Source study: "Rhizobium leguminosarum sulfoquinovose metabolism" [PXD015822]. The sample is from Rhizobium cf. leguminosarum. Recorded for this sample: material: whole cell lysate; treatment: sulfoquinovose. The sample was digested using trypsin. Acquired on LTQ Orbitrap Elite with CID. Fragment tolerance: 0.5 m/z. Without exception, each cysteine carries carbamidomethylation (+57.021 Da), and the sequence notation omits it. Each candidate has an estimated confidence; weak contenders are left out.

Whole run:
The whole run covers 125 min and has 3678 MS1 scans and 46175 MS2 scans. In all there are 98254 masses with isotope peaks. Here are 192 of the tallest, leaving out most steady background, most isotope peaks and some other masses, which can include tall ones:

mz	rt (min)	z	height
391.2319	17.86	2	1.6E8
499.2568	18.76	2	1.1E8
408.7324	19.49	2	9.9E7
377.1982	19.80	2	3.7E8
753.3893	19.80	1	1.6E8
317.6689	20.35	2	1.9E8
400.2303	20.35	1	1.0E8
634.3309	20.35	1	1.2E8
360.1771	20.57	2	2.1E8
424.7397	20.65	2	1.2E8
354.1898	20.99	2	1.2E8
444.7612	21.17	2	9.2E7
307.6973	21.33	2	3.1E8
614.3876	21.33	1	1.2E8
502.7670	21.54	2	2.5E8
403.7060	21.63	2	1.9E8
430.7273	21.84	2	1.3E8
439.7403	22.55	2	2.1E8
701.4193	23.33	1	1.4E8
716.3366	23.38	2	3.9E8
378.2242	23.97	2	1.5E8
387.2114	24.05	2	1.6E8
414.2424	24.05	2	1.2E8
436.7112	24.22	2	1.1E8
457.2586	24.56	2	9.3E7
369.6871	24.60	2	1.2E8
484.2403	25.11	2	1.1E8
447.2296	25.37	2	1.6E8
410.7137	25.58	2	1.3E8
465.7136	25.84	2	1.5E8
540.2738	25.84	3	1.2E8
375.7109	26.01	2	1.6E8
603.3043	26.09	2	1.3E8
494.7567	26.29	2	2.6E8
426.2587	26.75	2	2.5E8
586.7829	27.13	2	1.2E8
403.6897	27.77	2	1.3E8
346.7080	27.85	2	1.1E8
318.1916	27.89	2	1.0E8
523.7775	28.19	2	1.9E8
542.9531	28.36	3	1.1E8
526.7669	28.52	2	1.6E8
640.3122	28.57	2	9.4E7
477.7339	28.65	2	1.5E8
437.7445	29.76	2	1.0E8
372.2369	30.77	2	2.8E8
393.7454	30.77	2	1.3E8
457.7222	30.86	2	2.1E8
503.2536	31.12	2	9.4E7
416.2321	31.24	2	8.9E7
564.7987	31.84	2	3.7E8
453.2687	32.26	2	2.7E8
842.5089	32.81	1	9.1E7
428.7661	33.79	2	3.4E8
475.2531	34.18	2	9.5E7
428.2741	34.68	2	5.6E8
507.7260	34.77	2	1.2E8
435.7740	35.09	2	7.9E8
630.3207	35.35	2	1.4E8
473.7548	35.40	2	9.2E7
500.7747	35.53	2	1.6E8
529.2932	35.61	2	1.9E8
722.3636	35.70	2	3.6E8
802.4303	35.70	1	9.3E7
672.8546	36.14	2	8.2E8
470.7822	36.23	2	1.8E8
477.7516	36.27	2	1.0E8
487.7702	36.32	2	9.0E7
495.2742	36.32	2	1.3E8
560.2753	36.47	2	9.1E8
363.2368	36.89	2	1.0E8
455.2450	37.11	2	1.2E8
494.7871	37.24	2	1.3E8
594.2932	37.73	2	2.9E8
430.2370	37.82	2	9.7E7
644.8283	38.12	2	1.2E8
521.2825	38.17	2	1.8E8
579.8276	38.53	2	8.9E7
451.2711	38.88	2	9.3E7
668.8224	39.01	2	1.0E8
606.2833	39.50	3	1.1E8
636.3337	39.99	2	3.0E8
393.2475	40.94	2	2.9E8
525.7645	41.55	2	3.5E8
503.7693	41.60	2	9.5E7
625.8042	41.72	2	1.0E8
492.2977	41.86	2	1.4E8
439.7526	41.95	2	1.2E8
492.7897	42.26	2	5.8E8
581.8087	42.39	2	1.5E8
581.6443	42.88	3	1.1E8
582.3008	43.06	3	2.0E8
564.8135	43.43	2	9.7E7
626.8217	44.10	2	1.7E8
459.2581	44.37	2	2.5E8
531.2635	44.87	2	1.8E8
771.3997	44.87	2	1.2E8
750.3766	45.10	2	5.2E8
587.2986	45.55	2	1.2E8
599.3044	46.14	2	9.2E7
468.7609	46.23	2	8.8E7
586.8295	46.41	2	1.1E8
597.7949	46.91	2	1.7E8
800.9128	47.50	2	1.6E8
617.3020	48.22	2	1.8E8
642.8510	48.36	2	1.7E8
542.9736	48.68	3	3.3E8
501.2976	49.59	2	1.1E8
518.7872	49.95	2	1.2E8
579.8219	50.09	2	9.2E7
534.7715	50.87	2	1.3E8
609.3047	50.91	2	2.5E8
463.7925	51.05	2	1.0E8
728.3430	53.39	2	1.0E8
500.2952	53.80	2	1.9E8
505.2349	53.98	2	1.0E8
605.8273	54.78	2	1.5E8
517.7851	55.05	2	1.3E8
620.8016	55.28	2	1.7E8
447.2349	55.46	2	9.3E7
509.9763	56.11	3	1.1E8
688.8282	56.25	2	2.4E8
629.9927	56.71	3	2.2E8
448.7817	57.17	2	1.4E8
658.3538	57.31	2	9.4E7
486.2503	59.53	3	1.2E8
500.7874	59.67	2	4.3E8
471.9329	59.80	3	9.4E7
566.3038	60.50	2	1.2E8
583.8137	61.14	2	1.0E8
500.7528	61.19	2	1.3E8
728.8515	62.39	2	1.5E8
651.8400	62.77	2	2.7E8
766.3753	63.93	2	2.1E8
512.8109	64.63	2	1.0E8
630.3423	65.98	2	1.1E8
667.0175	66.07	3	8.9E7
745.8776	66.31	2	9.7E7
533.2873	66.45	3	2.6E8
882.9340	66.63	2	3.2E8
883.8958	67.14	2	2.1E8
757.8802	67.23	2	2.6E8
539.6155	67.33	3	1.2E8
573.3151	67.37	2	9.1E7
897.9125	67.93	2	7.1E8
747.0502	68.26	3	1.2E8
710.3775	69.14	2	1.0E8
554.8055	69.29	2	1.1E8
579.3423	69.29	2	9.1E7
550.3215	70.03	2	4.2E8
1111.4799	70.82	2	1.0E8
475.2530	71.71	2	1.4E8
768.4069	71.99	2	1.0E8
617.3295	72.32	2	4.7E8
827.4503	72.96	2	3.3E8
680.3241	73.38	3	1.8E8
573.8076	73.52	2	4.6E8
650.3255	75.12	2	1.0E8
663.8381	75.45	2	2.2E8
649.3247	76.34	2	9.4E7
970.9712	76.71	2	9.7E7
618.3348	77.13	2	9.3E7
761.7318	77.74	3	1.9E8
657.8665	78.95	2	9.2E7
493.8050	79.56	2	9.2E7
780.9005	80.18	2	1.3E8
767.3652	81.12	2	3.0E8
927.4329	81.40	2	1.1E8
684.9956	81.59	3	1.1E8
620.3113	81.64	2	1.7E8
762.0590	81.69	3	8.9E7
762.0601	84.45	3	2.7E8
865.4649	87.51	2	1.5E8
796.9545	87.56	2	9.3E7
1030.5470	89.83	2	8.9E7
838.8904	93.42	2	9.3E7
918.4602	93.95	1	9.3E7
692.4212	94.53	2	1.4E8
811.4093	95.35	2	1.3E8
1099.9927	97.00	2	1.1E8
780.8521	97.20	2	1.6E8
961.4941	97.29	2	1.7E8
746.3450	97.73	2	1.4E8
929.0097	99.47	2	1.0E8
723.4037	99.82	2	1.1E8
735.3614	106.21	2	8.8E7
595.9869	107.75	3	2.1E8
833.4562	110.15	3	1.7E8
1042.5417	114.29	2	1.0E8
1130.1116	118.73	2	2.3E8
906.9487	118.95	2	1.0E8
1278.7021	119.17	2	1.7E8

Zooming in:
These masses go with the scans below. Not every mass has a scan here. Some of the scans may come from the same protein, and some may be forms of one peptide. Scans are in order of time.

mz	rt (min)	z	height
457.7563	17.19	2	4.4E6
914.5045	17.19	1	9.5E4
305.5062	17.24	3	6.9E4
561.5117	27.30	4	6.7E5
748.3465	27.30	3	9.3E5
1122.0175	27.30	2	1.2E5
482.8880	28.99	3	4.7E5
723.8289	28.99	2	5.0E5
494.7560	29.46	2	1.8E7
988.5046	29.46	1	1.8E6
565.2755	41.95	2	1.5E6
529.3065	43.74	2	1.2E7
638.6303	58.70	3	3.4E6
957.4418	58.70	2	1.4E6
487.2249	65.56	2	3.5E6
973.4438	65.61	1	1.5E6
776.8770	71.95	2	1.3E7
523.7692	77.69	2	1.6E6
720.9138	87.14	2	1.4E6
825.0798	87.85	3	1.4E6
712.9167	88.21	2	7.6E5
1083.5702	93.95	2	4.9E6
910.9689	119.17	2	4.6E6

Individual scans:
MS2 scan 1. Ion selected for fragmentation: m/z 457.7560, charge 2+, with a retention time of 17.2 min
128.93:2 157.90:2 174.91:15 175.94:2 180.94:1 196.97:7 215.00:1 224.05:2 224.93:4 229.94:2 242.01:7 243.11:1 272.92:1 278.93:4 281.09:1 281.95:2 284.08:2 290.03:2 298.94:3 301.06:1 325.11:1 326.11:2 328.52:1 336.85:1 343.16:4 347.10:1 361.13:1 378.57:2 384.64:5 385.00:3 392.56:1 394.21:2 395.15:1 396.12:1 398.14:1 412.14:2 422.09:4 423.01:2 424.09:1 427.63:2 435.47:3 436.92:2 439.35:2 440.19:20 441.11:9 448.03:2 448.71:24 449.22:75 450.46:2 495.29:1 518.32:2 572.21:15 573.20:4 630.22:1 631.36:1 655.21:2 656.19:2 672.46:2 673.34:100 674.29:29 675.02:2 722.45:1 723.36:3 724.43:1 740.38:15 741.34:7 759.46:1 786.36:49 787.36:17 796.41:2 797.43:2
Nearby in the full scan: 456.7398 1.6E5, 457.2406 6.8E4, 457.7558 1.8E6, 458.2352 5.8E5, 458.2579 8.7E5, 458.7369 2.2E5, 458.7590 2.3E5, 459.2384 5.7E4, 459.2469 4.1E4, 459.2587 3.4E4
Proposed peptide: KITNPADR
Confidence: 0.99
Identified fragments:
y1+	174.91
b2-H2O+	224.05
b2-NH3+	224.93
b2+	242.01
y2+	290.03
b4-NH3+ or y4-H2O+	440.19
precursor-H2O++	448.71
y5+	572.21
y5+ isotope	573.20
y6-H2O+	655.21
y6+	673.34
y6+ isotope	674.29
b7-NH3+	723.36
b7-NH3+ isotope	724.43
b7+	740.38
b7+ isotope	741.34
y7+	786.36
y7+ isotope	787.36

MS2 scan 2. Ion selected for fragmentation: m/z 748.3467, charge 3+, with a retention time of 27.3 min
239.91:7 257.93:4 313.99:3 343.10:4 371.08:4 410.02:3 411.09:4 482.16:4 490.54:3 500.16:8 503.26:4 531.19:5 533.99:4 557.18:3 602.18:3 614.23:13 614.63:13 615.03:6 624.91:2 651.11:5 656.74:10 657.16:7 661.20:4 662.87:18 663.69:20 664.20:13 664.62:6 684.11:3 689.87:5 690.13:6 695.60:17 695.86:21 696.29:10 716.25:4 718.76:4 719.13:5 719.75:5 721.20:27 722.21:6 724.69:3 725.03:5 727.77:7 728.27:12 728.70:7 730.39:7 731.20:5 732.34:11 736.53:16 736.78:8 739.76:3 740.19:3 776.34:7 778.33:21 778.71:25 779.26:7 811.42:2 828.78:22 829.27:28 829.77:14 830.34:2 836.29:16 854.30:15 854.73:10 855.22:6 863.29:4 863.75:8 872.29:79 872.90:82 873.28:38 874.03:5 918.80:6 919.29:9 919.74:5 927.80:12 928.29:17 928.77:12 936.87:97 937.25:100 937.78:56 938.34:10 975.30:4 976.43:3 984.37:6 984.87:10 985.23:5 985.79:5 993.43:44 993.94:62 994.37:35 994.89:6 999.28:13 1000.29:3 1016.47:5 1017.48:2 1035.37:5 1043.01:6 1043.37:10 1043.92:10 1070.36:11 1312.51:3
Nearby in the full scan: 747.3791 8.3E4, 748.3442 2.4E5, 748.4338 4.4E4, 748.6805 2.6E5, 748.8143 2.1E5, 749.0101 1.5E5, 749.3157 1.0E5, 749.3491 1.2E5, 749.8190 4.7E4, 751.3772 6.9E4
Proposed peptide: ASVLESTTQVCSHCGGTGHVR
Confidence: 0.99
Identified fragments:
b4+	371.08
y11++	614.23
y18+++	662.87
y12++	663.69
y19+++	695.86
y13++	728.27
y14++	778.71
y15++ or b16-H2O++	828.78
y16++	872.29
y17++	937.25
y18++	993.94
b10+	1016.47
b10+ isotope	1017.48
y19++	1043.37

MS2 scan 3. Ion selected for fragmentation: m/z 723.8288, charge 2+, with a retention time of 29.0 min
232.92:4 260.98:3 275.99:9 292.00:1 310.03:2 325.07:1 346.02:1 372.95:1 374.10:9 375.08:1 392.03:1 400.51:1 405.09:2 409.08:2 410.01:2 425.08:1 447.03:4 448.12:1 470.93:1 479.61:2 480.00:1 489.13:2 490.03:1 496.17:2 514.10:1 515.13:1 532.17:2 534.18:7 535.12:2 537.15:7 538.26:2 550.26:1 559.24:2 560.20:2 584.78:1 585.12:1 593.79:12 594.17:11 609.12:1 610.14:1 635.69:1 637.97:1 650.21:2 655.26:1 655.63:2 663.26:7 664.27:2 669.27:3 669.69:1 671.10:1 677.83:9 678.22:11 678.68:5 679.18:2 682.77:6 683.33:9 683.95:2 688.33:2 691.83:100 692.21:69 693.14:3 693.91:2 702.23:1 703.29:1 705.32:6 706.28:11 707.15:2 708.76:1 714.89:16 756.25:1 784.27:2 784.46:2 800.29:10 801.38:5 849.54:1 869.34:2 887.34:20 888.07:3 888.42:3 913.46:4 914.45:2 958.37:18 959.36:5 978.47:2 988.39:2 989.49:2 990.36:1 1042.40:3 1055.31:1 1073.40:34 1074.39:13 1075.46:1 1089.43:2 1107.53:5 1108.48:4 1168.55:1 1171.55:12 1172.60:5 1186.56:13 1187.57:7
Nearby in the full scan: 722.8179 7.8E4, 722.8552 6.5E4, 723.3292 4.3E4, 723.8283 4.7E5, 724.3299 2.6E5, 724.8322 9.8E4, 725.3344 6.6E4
Proposed peptide: M[+15.9949]LIDASHEEETR
Confidence: 0.99
Identified fragments:
b2+	260.98
y2+	275.99
b3+	374.10
b3+ isotope	375.08
y3+	405.09
b4+	489.13
y4+	534.18
y4+ isotope	535.12
y9++	537.15
b5+	560.20
y10++	593.79
y5+	663.26
y5+ isotope	664.27
precursor-H2O++	714.89
b7+	784.46
y6+	800.29
y6+ isotope	801.38
y7+	887.34
b8+	913.46
b8+ isotope	914.45
y8+	958.37
y8+ isotope	959.36
b9+	1042.40
y9+	1073.40
y9+ isotope	1074.39
b10+	1171.55
b10+ isotope	1172.60
y10+	1186.56
y10+ isotope	1187.57

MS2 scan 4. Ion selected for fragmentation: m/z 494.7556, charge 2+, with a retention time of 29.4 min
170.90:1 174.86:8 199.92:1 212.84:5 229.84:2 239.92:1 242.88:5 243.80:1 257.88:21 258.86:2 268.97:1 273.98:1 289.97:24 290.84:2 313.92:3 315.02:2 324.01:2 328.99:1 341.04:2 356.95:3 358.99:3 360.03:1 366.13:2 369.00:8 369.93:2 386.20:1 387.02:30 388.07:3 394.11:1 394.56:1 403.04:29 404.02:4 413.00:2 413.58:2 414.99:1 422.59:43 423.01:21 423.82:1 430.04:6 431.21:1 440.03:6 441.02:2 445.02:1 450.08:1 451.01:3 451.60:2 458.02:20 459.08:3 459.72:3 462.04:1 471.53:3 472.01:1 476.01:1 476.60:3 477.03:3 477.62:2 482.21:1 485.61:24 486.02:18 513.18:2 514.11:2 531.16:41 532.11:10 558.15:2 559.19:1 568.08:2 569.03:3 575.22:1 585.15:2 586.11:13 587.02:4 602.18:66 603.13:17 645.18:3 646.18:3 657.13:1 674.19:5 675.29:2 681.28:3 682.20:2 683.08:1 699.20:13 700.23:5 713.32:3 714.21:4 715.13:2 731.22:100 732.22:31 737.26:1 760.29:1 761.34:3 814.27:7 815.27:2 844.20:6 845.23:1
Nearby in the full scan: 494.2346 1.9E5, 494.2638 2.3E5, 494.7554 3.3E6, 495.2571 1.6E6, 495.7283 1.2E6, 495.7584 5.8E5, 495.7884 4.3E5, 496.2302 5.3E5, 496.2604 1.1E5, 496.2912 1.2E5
Proposed peptide: SGIEAQLDR
Confidence: 0.99
Identified fragments:
b3+	257.88
y2+	289.97
a4+	358.99
b4-H2O+	369.00
b4-H2O+ isotope	369.93
b4+	387.02
b4+ isotope	388.07
y3+	403.04
y3+ isotope	404.02
y7++	422.59
a5+	430.04
b5-H2O+	440.03
b5-H2O+ isotope	441.02
b5+	458.02
b5+ isotope	459.08
precursor-H2O++	485.61
y4+	531.16
y4+ isotope	532.11
a6+	558.15
b6-H2O+	568.08
b6-NH3+	569.03
y5-NH3+	585.15
b6+	586.11
b6+ isotope	587.02
y5+	602.18
y5+ isotope	603.13
b7-H2O+	681.28
b7+	699.20
b7+ isotope	700.23
y6-NH3+	714.21
y6-NH3+ isotope	715.13
y6+	731.22
y6+ isotope	732.22
b8+	814.27
b8+ isotope	815.27
y7+	844.20
y7+ isotope	845.23

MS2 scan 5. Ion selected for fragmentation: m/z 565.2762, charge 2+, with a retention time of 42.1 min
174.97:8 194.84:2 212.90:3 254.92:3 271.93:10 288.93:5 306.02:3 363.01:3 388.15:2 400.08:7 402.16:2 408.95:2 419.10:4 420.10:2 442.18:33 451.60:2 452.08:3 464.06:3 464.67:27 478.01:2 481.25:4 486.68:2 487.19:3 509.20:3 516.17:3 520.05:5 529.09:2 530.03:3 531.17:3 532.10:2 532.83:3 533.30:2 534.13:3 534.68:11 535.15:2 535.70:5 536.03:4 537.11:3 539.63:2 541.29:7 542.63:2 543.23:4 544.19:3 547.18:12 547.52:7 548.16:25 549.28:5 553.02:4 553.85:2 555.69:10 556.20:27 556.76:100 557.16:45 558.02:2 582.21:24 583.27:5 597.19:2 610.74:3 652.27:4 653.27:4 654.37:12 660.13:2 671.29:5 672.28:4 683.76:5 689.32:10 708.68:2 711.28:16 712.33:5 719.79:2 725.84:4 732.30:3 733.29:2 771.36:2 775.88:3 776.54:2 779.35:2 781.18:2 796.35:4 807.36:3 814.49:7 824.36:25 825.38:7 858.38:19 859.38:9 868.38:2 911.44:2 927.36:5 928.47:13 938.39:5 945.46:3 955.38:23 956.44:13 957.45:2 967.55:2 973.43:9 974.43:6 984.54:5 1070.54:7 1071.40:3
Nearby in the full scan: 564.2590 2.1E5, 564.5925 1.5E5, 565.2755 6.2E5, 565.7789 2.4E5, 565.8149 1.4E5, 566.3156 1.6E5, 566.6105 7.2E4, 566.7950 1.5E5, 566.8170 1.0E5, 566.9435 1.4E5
Proposed peptide: RDFEYLMR
Confidence: 0.99
Identified fragments:
y1+	174.97
b2+	271.93
y2+	306.02
b4+	548.16
b4+ isotope	549.28
precursor-H2O++	556.76
precursor-NH3++	557.16
y4+	582.21
y4+ isotope	583.27
y5+ or b5+	711.28
b6-NH3+	807.36
b6+	824.36
b6+ isotope	825.38
y6+	858.38
y6+ isotope	859.38
b7-NH3+	938.39
b7+	955.38
b7+ isotope	956.44
y7+	973.43
y7+ isotope	974.43

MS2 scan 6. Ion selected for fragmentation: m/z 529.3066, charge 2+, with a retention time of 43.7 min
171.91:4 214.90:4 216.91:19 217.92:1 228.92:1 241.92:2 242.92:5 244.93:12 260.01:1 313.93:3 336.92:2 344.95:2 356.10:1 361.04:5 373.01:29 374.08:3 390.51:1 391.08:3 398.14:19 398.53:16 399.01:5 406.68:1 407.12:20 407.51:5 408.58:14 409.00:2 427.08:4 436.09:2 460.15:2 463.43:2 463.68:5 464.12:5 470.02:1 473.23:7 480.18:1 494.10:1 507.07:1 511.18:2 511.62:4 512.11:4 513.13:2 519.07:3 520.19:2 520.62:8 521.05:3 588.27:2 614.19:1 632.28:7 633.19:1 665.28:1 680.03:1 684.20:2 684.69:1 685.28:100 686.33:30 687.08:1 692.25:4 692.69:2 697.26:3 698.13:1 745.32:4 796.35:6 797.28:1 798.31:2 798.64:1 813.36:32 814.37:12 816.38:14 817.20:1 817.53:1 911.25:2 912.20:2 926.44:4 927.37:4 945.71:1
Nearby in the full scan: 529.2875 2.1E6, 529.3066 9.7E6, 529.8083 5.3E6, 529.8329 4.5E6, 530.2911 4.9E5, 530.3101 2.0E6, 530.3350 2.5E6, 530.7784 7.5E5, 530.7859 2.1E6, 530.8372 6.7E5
Proposed peptide: MLQPQVTLK
Confidence: 0.99
Identified fragments:
a2+	216.91
b2+	244.93
a3+	344.95
y3+	361.04
b3+	373.01
b3+ isotope	374.08
y7-H2O++	398.14
y7++	407.12
y4+	460.15
y8++	463.68
y6+	685.28
y6+ isotope	686.33
b6+	697.26
b6+ isotope	698.13
y7-NH3+	796.35
y7-NH3+ isotope	797.28
y7+	813.36
y7+ isotope	814.37
b8+	911.25
y8+	926.44

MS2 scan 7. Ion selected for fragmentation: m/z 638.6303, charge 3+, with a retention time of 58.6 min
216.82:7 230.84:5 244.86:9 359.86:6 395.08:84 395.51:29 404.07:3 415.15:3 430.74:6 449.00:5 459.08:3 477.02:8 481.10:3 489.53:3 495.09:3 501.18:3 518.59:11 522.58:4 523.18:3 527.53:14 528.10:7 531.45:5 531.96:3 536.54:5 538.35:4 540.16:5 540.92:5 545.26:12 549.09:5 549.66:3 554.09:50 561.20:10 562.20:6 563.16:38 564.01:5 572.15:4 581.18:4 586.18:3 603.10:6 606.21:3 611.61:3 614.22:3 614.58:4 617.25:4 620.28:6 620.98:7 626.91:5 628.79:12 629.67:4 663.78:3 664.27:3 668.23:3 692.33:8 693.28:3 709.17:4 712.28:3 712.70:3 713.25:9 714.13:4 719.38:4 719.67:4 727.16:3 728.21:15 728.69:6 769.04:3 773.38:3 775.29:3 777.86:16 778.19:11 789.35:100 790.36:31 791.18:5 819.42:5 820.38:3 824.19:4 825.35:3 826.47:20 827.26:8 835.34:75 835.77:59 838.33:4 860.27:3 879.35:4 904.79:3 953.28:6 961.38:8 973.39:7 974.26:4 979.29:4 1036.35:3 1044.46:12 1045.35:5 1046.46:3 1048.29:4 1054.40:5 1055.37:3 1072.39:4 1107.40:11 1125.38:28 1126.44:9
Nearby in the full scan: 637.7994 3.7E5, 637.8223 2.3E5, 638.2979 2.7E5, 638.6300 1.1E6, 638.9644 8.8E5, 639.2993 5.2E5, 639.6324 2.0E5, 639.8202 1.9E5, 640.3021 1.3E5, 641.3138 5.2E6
Proposed peptide: DEDVEHVETAPMVDLSK
Confidence: 0.99
Identified fragments:
b2+	244.86
y7++	395.08
b4+	459.08
b8++	477.02
b9-H2O++	518.59
b9++	527.53
b10-H2O++	554.09
y5+	561.20
b10++	563.16
y12++	663.78
y6+	692.33
y6+ isotope	693.28
y13++	728.21
y14++	777.86
y7+	789.35
y7+ isotope	790.36
b7+	824.19
y15-H2O++	826.47
y15++	835.34
y8+	860.27
b8+	953.28
y9+	961.38
b9+	1054.40
b9+ isotope	1055.37
b10-H2O+	1107.40
b10+	1125.38
b10+ isotope	1126.44

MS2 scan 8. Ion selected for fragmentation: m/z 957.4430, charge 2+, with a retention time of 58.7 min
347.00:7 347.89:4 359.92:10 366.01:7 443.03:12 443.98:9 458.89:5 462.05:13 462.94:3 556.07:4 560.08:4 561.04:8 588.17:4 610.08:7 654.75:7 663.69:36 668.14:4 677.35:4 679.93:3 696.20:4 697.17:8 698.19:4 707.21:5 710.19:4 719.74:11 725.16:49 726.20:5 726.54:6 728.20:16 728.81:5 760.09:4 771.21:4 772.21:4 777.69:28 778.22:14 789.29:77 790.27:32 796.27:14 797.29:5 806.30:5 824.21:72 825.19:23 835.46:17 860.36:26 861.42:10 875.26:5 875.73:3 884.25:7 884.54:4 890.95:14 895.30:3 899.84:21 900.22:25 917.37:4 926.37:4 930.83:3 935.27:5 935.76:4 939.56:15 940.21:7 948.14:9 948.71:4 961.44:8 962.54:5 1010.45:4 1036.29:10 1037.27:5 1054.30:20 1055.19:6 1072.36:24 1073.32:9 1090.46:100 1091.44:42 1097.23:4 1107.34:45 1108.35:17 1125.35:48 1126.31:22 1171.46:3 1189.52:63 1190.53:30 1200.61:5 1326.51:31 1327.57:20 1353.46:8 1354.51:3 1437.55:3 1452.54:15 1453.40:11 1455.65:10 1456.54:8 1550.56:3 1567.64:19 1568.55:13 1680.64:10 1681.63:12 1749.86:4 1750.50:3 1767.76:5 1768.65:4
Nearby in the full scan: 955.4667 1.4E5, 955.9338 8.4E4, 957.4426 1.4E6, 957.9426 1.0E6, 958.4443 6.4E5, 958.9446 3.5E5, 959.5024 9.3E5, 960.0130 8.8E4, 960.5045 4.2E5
The same neutral mass as scan 7, in a different charge state and at about the same time. Shared peaks include that scan's b10+, y7+, y8+, y9+, y12++, y13++, y14++ and y15++.
Proposed peptide: DEDVEHVETAPMVDLSK
Confidence: 0.99
Identified fragments:
y3+	347.00
b3+	359.92
y4+	462.05
y4+ isotope	462.94
a5+	560.08
b5+	588.17
y12++	663.69
a6+	697.17
b6-H2O+	707.21
b6+	725.16
b6+ isotope	726.20
y13++	728.20
y7-H2O+	771.21
y14++	777.69
y7+	789.29
y7+ isotope	790.27
a7+	796.27
b7-H2O+	806.30
b7+	824.21
b7+ isotope	825.19
y15++	835.46
y8+	860.36
y8+ isotope	861.42
y16-H2O++	890.95
y16++	899.84
b8-H2O+	935.27
precursor-H2O++	948.14
y9+	961.44
y9+ isotope	962.54
b9-H2O+	1036.29
b9-H2O+ isotope	1037.27
b9+	1054.30
b9+ isotope	1055.19
y10-H2O+	1072.36
y10-H2O+ isotope	1073.32
y10+	1090.46
y10+ isotope	1091.44
b10-H2O+	1107.34
b10-H2O+ isotope	1108.35
b10+	1125.35
b10+ isotope	1126.31
y11-H2O+	1171.46
y11+	1189.52
y11+ isotope	1190.53
y12+	1326.51
y12+ isotope	1327.57
b12+	1353.46
b12+ isotope	1354.51
y13-H2O+	1437.55
b13+	1452.54
b13+ isotope	1453.40
y13+	1455.65
y13+ isotope	1456.54
b14+	1567.64
b14+ isotope	1568.55
b15+	1680.64
b15+ isotope	1681.63
b16+	1767.76
b16+ isotope	1768.65

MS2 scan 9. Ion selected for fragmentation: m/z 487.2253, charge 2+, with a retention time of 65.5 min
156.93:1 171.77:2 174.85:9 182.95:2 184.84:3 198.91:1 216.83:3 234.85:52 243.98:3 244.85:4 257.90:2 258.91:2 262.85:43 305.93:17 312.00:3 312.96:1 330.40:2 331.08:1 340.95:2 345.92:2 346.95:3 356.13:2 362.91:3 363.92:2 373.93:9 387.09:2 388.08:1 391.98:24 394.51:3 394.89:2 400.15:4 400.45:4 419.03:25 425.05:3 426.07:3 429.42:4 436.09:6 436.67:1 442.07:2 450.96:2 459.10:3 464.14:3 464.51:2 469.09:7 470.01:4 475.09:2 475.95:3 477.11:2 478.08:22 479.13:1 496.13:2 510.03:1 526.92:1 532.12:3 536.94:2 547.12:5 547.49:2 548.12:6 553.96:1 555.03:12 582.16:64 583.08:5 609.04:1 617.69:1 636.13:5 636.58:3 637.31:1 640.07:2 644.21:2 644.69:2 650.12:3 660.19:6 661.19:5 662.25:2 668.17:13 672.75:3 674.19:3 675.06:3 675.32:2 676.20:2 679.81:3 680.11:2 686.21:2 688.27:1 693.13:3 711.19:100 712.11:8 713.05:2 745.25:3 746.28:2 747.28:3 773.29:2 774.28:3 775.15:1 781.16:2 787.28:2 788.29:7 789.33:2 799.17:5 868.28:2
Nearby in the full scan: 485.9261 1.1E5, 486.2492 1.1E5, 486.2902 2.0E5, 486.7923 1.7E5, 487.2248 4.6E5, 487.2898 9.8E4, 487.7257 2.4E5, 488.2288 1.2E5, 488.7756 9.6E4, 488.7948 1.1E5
Relative to scan 5, the neutral mass is about 156.10 Da lighter. Recurring here: that scan's y1+, y2+ and y4+. Shifted by that mass: scan 5's b4+ to 391.98 (b3+ here), b6+ to 668.17 (b5+ here), b7+ to 799.17 (b6+ here).
Proposed peptide: DFEYLMR
Confidence: 0.99
Identified fragments:
y1+	174.85
a2+	234.85
b2-H2O+	244.85
b2+	262.85
y2+	305.93
b3-H2O+	373.93
b3+	391.98
y3+	419.03
precursor-H2O++	478.08
b4+	555.03
y4+	582.16
y4+ isotope	583.08
b5-H2O+	650.12
b5+	668.17
y5-H2O+	693.13
y5+	711.19
y5+ isotope	712.11
b6+	799.17

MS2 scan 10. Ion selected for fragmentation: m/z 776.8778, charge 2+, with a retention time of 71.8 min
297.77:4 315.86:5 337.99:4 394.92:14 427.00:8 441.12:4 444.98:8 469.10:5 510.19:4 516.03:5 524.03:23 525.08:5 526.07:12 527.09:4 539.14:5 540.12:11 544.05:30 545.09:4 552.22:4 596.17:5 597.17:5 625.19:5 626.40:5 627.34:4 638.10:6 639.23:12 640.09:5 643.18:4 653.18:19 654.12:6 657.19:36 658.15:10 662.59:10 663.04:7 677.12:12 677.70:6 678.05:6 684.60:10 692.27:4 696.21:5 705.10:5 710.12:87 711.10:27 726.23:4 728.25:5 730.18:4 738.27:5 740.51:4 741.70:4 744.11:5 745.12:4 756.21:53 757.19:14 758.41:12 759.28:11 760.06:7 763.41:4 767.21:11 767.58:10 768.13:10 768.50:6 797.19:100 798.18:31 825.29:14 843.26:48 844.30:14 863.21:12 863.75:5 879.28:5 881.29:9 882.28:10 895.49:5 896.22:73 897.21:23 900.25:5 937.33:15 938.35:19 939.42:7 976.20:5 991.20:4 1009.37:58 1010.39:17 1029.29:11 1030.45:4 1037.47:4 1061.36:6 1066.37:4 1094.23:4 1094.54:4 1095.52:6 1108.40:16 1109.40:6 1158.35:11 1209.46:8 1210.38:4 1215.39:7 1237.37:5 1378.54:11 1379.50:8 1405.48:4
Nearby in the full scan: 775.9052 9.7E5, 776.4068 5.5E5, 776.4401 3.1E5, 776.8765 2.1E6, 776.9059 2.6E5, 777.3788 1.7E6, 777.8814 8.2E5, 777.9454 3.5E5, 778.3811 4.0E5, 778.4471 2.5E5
Proposed peptide: DISEVIVSGEEGYR
Confidence: 0.99
Identified fragments:
y2+	337.99
y3+	394.92
b4-H2O+	427.00
b4+	444.98
a5+	516.03
y4+	524.03
y4+ isotope	525.08
b5-H2O+	526.07
b5+	544.05
b5+ isotope	545.09
b6-H2O+	639.23
b6-H2O+ isotope	640.09
y5+	653.18
y5+ isotope	654.12
b6+	657.19
b6+ isotope	658.15
y12++	662.59
y6+	710.12
y6+ isotope	711.10
a7+	728.25
b7-H2O+	738.27
b7+	756.21
b7+ isotope	757.19
precursor-H2O++	767.58
y7+	797.19
y7+ isotope	798.18
b8-H2O+	825.29
b8+	843.26
b8+ isotope	844.30
y8-NH3+	879.28
b9-H2O+	882.28
y8+	896.22
y8+ isotope	897.21
b9+	900.25
y9+	1009.37
y9+ isotope	1010.39
b10+	1029.29
b10+ isotope	1030.45
y10+	1108.40
y10+ isotope	1109.40
b11+	1158.35
b12+	1215.39
y11+	1237.37
b13+	1378.54
b13+ isotope	1379.50

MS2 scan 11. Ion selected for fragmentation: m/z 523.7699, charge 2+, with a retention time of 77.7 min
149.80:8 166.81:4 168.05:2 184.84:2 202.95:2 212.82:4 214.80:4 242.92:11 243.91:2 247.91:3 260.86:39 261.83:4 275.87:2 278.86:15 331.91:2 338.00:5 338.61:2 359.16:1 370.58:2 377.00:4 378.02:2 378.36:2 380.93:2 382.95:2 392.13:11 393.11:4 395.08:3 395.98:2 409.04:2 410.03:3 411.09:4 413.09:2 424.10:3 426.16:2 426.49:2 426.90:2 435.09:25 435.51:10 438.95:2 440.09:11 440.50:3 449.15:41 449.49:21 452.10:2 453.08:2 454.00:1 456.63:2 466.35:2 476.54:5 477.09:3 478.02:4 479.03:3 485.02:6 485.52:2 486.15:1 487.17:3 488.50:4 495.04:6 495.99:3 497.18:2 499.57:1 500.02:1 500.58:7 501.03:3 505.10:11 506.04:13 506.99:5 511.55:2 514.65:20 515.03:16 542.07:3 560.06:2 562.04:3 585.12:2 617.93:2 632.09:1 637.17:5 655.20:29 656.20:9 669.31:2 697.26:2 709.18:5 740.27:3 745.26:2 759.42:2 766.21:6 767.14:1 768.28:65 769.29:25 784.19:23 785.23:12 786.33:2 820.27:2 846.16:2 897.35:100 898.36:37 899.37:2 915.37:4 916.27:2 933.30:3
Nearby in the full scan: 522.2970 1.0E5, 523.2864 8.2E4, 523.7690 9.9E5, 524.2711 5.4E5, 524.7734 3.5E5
Proposed peptide: ISHFGLLEM
Confidence: 0.99
Identified fragments:
y1+	149.80
b4++	242.92
y2+	278.86
b3+	338.00
y3+	392.13
y3+ isotope	393.11
b8++	449.15
b4+	485.02
y4-H2O+	487.17
y4+	505.10
precursor-H2O++	514.65
b5+	542.07
b6-H2O+	637.17
b6+	655.20
b6+ isotope	656.20
y6+	709.18
a7+	740.27
b7+	768.28
b7+ isotope	769.29
b8+	897.35
b8+ isotope	898.36
y8-H2O+	915.37
y8-H2O+ isotope	916.27
y8+	933.30

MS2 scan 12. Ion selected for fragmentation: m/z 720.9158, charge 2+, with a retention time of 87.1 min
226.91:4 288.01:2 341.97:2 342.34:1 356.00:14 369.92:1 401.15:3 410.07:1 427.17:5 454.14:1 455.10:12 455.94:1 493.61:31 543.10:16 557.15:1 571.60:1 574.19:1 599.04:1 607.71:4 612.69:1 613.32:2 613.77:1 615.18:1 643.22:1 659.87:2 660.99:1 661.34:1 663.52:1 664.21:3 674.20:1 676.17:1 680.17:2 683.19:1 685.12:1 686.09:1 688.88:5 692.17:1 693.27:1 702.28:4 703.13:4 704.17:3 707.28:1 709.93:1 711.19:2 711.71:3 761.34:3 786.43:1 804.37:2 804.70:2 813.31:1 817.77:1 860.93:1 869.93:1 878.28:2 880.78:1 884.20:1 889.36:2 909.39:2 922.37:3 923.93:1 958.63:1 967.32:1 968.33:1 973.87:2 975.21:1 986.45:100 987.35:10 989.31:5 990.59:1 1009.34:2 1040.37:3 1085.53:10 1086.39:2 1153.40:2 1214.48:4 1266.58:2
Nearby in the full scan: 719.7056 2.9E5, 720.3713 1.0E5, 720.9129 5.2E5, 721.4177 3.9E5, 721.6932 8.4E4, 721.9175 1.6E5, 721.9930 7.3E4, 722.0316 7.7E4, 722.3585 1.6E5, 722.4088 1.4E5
Proposed peptide: LLEVPQGM[+15.9949]GVILR
Confidence: 0.99
Identified fragments:
b2+	226.91
b3+	356.00
y3+	401.15
a4+	427.17
b4+	455.10
b4+ isotope	455.94
y9++	493.61
y10++	543.10
y11++	607.71
y12++	664.21
b6+	680.17
precursor-H2O++	711.71
y7+	761.34
y9+	986.45
y9+ isotope	987.35
b10+	1040.37
y10+	1085.53
y10+ isotope	1086.39
y11+	1214.48

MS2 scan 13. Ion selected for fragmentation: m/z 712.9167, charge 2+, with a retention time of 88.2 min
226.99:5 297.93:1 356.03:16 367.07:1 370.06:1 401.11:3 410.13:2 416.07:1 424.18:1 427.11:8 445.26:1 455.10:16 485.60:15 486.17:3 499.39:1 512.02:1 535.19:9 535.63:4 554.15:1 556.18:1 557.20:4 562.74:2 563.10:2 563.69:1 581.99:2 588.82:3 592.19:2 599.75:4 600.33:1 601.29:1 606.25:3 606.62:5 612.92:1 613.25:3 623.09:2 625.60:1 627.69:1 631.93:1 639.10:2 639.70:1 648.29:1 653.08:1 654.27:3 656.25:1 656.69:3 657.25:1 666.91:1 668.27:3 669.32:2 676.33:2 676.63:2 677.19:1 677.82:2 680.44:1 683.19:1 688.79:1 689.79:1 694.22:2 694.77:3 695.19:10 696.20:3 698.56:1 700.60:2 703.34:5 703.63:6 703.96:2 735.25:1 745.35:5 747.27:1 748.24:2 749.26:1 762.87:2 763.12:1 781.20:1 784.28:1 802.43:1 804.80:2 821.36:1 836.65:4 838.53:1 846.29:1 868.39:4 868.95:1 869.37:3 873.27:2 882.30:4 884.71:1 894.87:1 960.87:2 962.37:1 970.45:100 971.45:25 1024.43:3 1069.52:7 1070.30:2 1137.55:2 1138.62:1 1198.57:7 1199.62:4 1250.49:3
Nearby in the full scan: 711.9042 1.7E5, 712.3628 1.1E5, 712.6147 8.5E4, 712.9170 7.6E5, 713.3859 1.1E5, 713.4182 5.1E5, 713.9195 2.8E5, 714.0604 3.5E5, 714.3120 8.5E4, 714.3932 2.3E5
Compared with scan 12, the neutral mass is about 16.00 Da lighter. The peaks in common include that scan's b2+, b3+, b4+ and y3+. Moved by the same mass, divided by the ion's charge: scan 12's b10+ to 1024.43, y7+ to 745.35, y9+ to 970.45, y9++ to 485.60, y10+ to 1069.52.
Proposed peptide: LLEVPQGMGVILR
Confidence: 0.99
Identified fragments:
b2+	226.99
b3+	356.03
y3+	401.11
a4+	427.11
b4+	455.10
y9++	485.60
y10++ or b5-NH3+	535.19
y5+	557.20
y11++	599.75
y7+	745.35
b8+	868.39
y9+	970.45
y9+ isotope	971.45
b10+	1024.43
y10+	1069.52
b11+	1137.55
b11+ isotope	1138.62
y11+	1198.57
y11+ isotope	1199.62
b12+	1250.49

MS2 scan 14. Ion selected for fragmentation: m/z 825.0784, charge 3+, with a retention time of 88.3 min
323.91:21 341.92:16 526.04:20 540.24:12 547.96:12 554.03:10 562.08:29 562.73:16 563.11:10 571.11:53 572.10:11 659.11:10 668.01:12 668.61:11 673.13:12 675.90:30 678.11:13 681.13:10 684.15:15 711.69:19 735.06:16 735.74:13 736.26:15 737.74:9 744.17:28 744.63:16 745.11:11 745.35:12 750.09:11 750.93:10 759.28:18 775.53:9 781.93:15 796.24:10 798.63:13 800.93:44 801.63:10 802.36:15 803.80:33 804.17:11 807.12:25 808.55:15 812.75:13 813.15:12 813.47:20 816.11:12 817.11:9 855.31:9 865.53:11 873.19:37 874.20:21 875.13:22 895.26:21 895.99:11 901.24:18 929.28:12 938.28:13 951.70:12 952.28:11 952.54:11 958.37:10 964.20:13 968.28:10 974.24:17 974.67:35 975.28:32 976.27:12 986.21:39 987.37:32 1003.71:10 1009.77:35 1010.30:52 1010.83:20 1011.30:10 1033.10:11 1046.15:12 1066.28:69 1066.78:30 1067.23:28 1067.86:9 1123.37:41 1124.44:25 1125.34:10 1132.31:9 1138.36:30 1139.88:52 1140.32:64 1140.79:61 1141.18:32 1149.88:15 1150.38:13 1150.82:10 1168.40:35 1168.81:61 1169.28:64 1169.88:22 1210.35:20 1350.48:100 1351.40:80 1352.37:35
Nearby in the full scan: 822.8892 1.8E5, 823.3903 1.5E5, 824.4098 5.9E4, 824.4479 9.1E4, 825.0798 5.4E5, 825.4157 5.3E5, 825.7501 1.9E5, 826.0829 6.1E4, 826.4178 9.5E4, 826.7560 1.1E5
Proposed peptide: HGFLAFAEIHPDYYQIPLADR
Confidence: 0.99
Identified fragments:
b3-H2O+	323.91
b3+	341.92
b5+	526.04
b10++	562.08
y5+	571.11
y5+ isotope	572.10
b12++	668.61
b6+	673.13
y11++	675.90
y6+	684.15
y12++	744.63
y13++	800.93
b8+	873.19
b8+ isotope	874.20
b15++	895.26
y15++	901.24
b16++	951.70
b9-H2O+	968.28
y16++	974.67
y8+	975.28
y8+ isotope	976.27
b9+	986.21
y17++	1010.30
y18++	1066.28
b10+	1123.37
b10+ isotope	1124.44
y9+	1138.36
y19++	1140.32
b20++	1149.88
y20++	1168.81
y11+	1350.48
y11+ isotope	1351.40

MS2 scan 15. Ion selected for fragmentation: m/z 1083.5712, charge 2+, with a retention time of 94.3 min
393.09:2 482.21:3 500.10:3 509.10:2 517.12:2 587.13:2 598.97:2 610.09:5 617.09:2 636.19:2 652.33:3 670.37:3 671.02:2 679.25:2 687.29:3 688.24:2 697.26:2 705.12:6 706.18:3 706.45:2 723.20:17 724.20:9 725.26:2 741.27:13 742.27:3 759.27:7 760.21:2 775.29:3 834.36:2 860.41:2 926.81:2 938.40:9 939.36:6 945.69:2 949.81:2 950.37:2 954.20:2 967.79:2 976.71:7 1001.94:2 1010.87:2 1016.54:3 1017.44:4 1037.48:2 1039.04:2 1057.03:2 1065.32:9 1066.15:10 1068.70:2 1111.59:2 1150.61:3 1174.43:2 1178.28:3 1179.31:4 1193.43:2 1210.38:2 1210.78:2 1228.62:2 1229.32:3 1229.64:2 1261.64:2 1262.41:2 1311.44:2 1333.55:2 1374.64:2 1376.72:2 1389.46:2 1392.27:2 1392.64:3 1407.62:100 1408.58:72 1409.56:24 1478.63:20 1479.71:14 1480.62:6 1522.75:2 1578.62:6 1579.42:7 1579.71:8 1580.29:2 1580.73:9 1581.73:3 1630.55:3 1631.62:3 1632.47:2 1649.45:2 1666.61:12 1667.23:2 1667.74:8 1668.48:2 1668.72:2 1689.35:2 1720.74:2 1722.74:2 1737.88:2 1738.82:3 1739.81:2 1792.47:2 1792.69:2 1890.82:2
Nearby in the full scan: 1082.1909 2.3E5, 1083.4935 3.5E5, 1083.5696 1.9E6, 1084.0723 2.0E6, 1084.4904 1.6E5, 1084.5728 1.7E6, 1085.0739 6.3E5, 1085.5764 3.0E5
Proposed peptide: TLTLASTAPCLVYEEGSLIK
Confidence: 0.99
Identified fragments:
b5-H2O+	482.21
y5+	517.12
b6+	587.13
b7-H2O+	670.37
b7+	688.24
b8-H2O+	741.27
b8+	759.27
b8+ isotope	760.21
y7+	775.29
y8+	938.40
y8+ isotope	939.36
b10+	1016.54
y9+	1037.48
b11-H2O+	1111.59
y10+	1150.61
y12+	1407.62
y12+ isotope	1408.58
y13+	1478.63
y13+ isotope	1479.71
y14+	1579.71
b15-H2O+	1631.62
b15-H2O+ isotope	1632.47
y15+	1666.61
y16+	1737.88

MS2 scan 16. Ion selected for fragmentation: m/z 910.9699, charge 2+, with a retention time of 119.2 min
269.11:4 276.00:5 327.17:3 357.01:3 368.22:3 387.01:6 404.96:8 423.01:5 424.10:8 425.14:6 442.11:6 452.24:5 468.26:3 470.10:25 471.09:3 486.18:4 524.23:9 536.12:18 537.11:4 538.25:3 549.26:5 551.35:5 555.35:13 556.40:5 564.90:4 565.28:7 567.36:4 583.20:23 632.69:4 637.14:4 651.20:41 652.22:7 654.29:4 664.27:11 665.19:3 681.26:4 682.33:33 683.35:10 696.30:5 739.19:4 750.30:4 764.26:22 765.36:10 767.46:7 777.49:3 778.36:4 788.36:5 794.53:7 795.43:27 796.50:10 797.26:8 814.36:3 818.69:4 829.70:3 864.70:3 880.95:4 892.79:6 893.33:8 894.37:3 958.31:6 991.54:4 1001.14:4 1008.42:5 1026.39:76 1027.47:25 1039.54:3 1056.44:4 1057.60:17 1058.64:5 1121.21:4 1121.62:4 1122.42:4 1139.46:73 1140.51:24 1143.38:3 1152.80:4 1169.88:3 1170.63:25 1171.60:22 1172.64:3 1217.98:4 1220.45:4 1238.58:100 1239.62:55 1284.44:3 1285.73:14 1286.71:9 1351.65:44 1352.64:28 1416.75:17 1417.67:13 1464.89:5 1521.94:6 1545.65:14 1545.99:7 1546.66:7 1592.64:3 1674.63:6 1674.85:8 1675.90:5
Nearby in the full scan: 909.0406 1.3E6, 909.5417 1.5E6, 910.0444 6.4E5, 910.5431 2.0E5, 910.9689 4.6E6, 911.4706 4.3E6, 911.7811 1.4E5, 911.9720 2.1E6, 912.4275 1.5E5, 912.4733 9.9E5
Proposed peptide: DLAGLIVIDFIDMEEK
Confidence: 0.99
Identified fragments:
y2+	276.00
b4+	357.01
y3+	404.96
a5+	442.11
b5-H2O+	452.24
b5+	470.10
b5+ isotope	471.09
y4+	536.12
y4+ isotope	537.11
a6+	555.35
b6-H2O+	565.28
b6+	583.20
y5+	651.20
y5+ isotope	652.22
a7+	654.29
b7-H2O+	664.27
b7-H2O+ isotope	665.19
b7+	682.33
b7+ isotope	683.35
y6+	764.26
y6+ isotope	765.36
a8+	767.46
b8-H2O+	777.49
b8+	795.43
b8+ isotope	796.50
y7-H2O+	893.33
y8-H2O+	1008.42
y8+	1026.39
y8+ isotope	1027.47
b10-H2O+	1039.54
b10+	1057.60
b10+ isotope	1058.64
y9+	1139.46
y9+ isotope	1140.51
b11+	1170.63
b11+ isotope	1171.60
y10-H2O+	1220.45
y10+	1238.58
y10+ isotope	1239.62
b12+	1285.73
b12+ isotope	1286.71
y11+	1351.65
y11+ isotope	1352.64
b13+	1416.75
b13+ isotope	1417.67
b14+	1545.65
b15+	1674.85
b15+ isotope	1675.90

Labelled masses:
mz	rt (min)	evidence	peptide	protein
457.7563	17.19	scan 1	KITNPADR	rne
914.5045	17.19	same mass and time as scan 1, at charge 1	KITNPADR	rne
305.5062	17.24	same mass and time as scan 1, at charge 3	KITNPADR	rne
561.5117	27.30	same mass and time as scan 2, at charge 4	ASVLESTTQVCSHCGGTGHVR	rne
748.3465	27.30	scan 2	ASVLESTTQVCSHCGGTGHVR	rne
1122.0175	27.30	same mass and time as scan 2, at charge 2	ASVLESTTQVCSHCGGTGHVR	rne
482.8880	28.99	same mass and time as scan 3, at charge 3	M[+15.9949]LIDASHEEETR	rne
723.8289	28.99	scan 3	M[+15.9949]LIDASHEEETR	rne
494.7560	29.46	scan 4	SGIEAQLDR	rne
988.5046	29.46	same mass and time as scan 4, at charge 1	SGIEAQLDR	rne
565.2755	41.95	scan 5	RDFEYLMR	rne
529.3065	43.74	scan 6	MLQPQVTLK	rne
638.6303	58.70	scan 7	DEDVEHVETAPMVDLSK	rne
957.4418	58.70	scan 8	DEDVEHVETAPMVDLSK	rne
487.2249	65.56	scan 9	DFEYLMR	rne
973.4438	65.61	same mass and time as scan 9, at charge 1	DFEYLMR	rne
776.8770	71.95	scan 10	DISEVIVSGEEGYR	rne
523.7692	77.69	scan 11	ISHFGLLEM	rne
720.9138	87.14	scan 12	LLEVPQGM[+15.9949]GVILR	rne
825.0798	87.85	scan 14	HGFLAFAEIHPDYYQIPLADR	rne
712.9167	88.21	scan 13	LLEVPQGMGVILR	rne
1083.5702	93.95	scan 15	TLTLASTAPCLVYEEGSLIK	rne
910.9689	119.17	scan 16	DLAGLIVIDFIDMEEK	rne

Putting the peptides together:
- Scans 1, 2, 3, 4, 5, 6, 7, 8, 9, 10, 11, 12, 13, 14, 15 and 16: 14 peptides of Ribonuclease E (rne, A0A179BZ98, Rhizobium leguminosarum). These scans cover residues 5-16, 66-86, 100-116, 319-326, 335-347, 360-367, 374-393, 403-416, 446-463, 515-530, 556-564 and 571-591 of its 957 residues.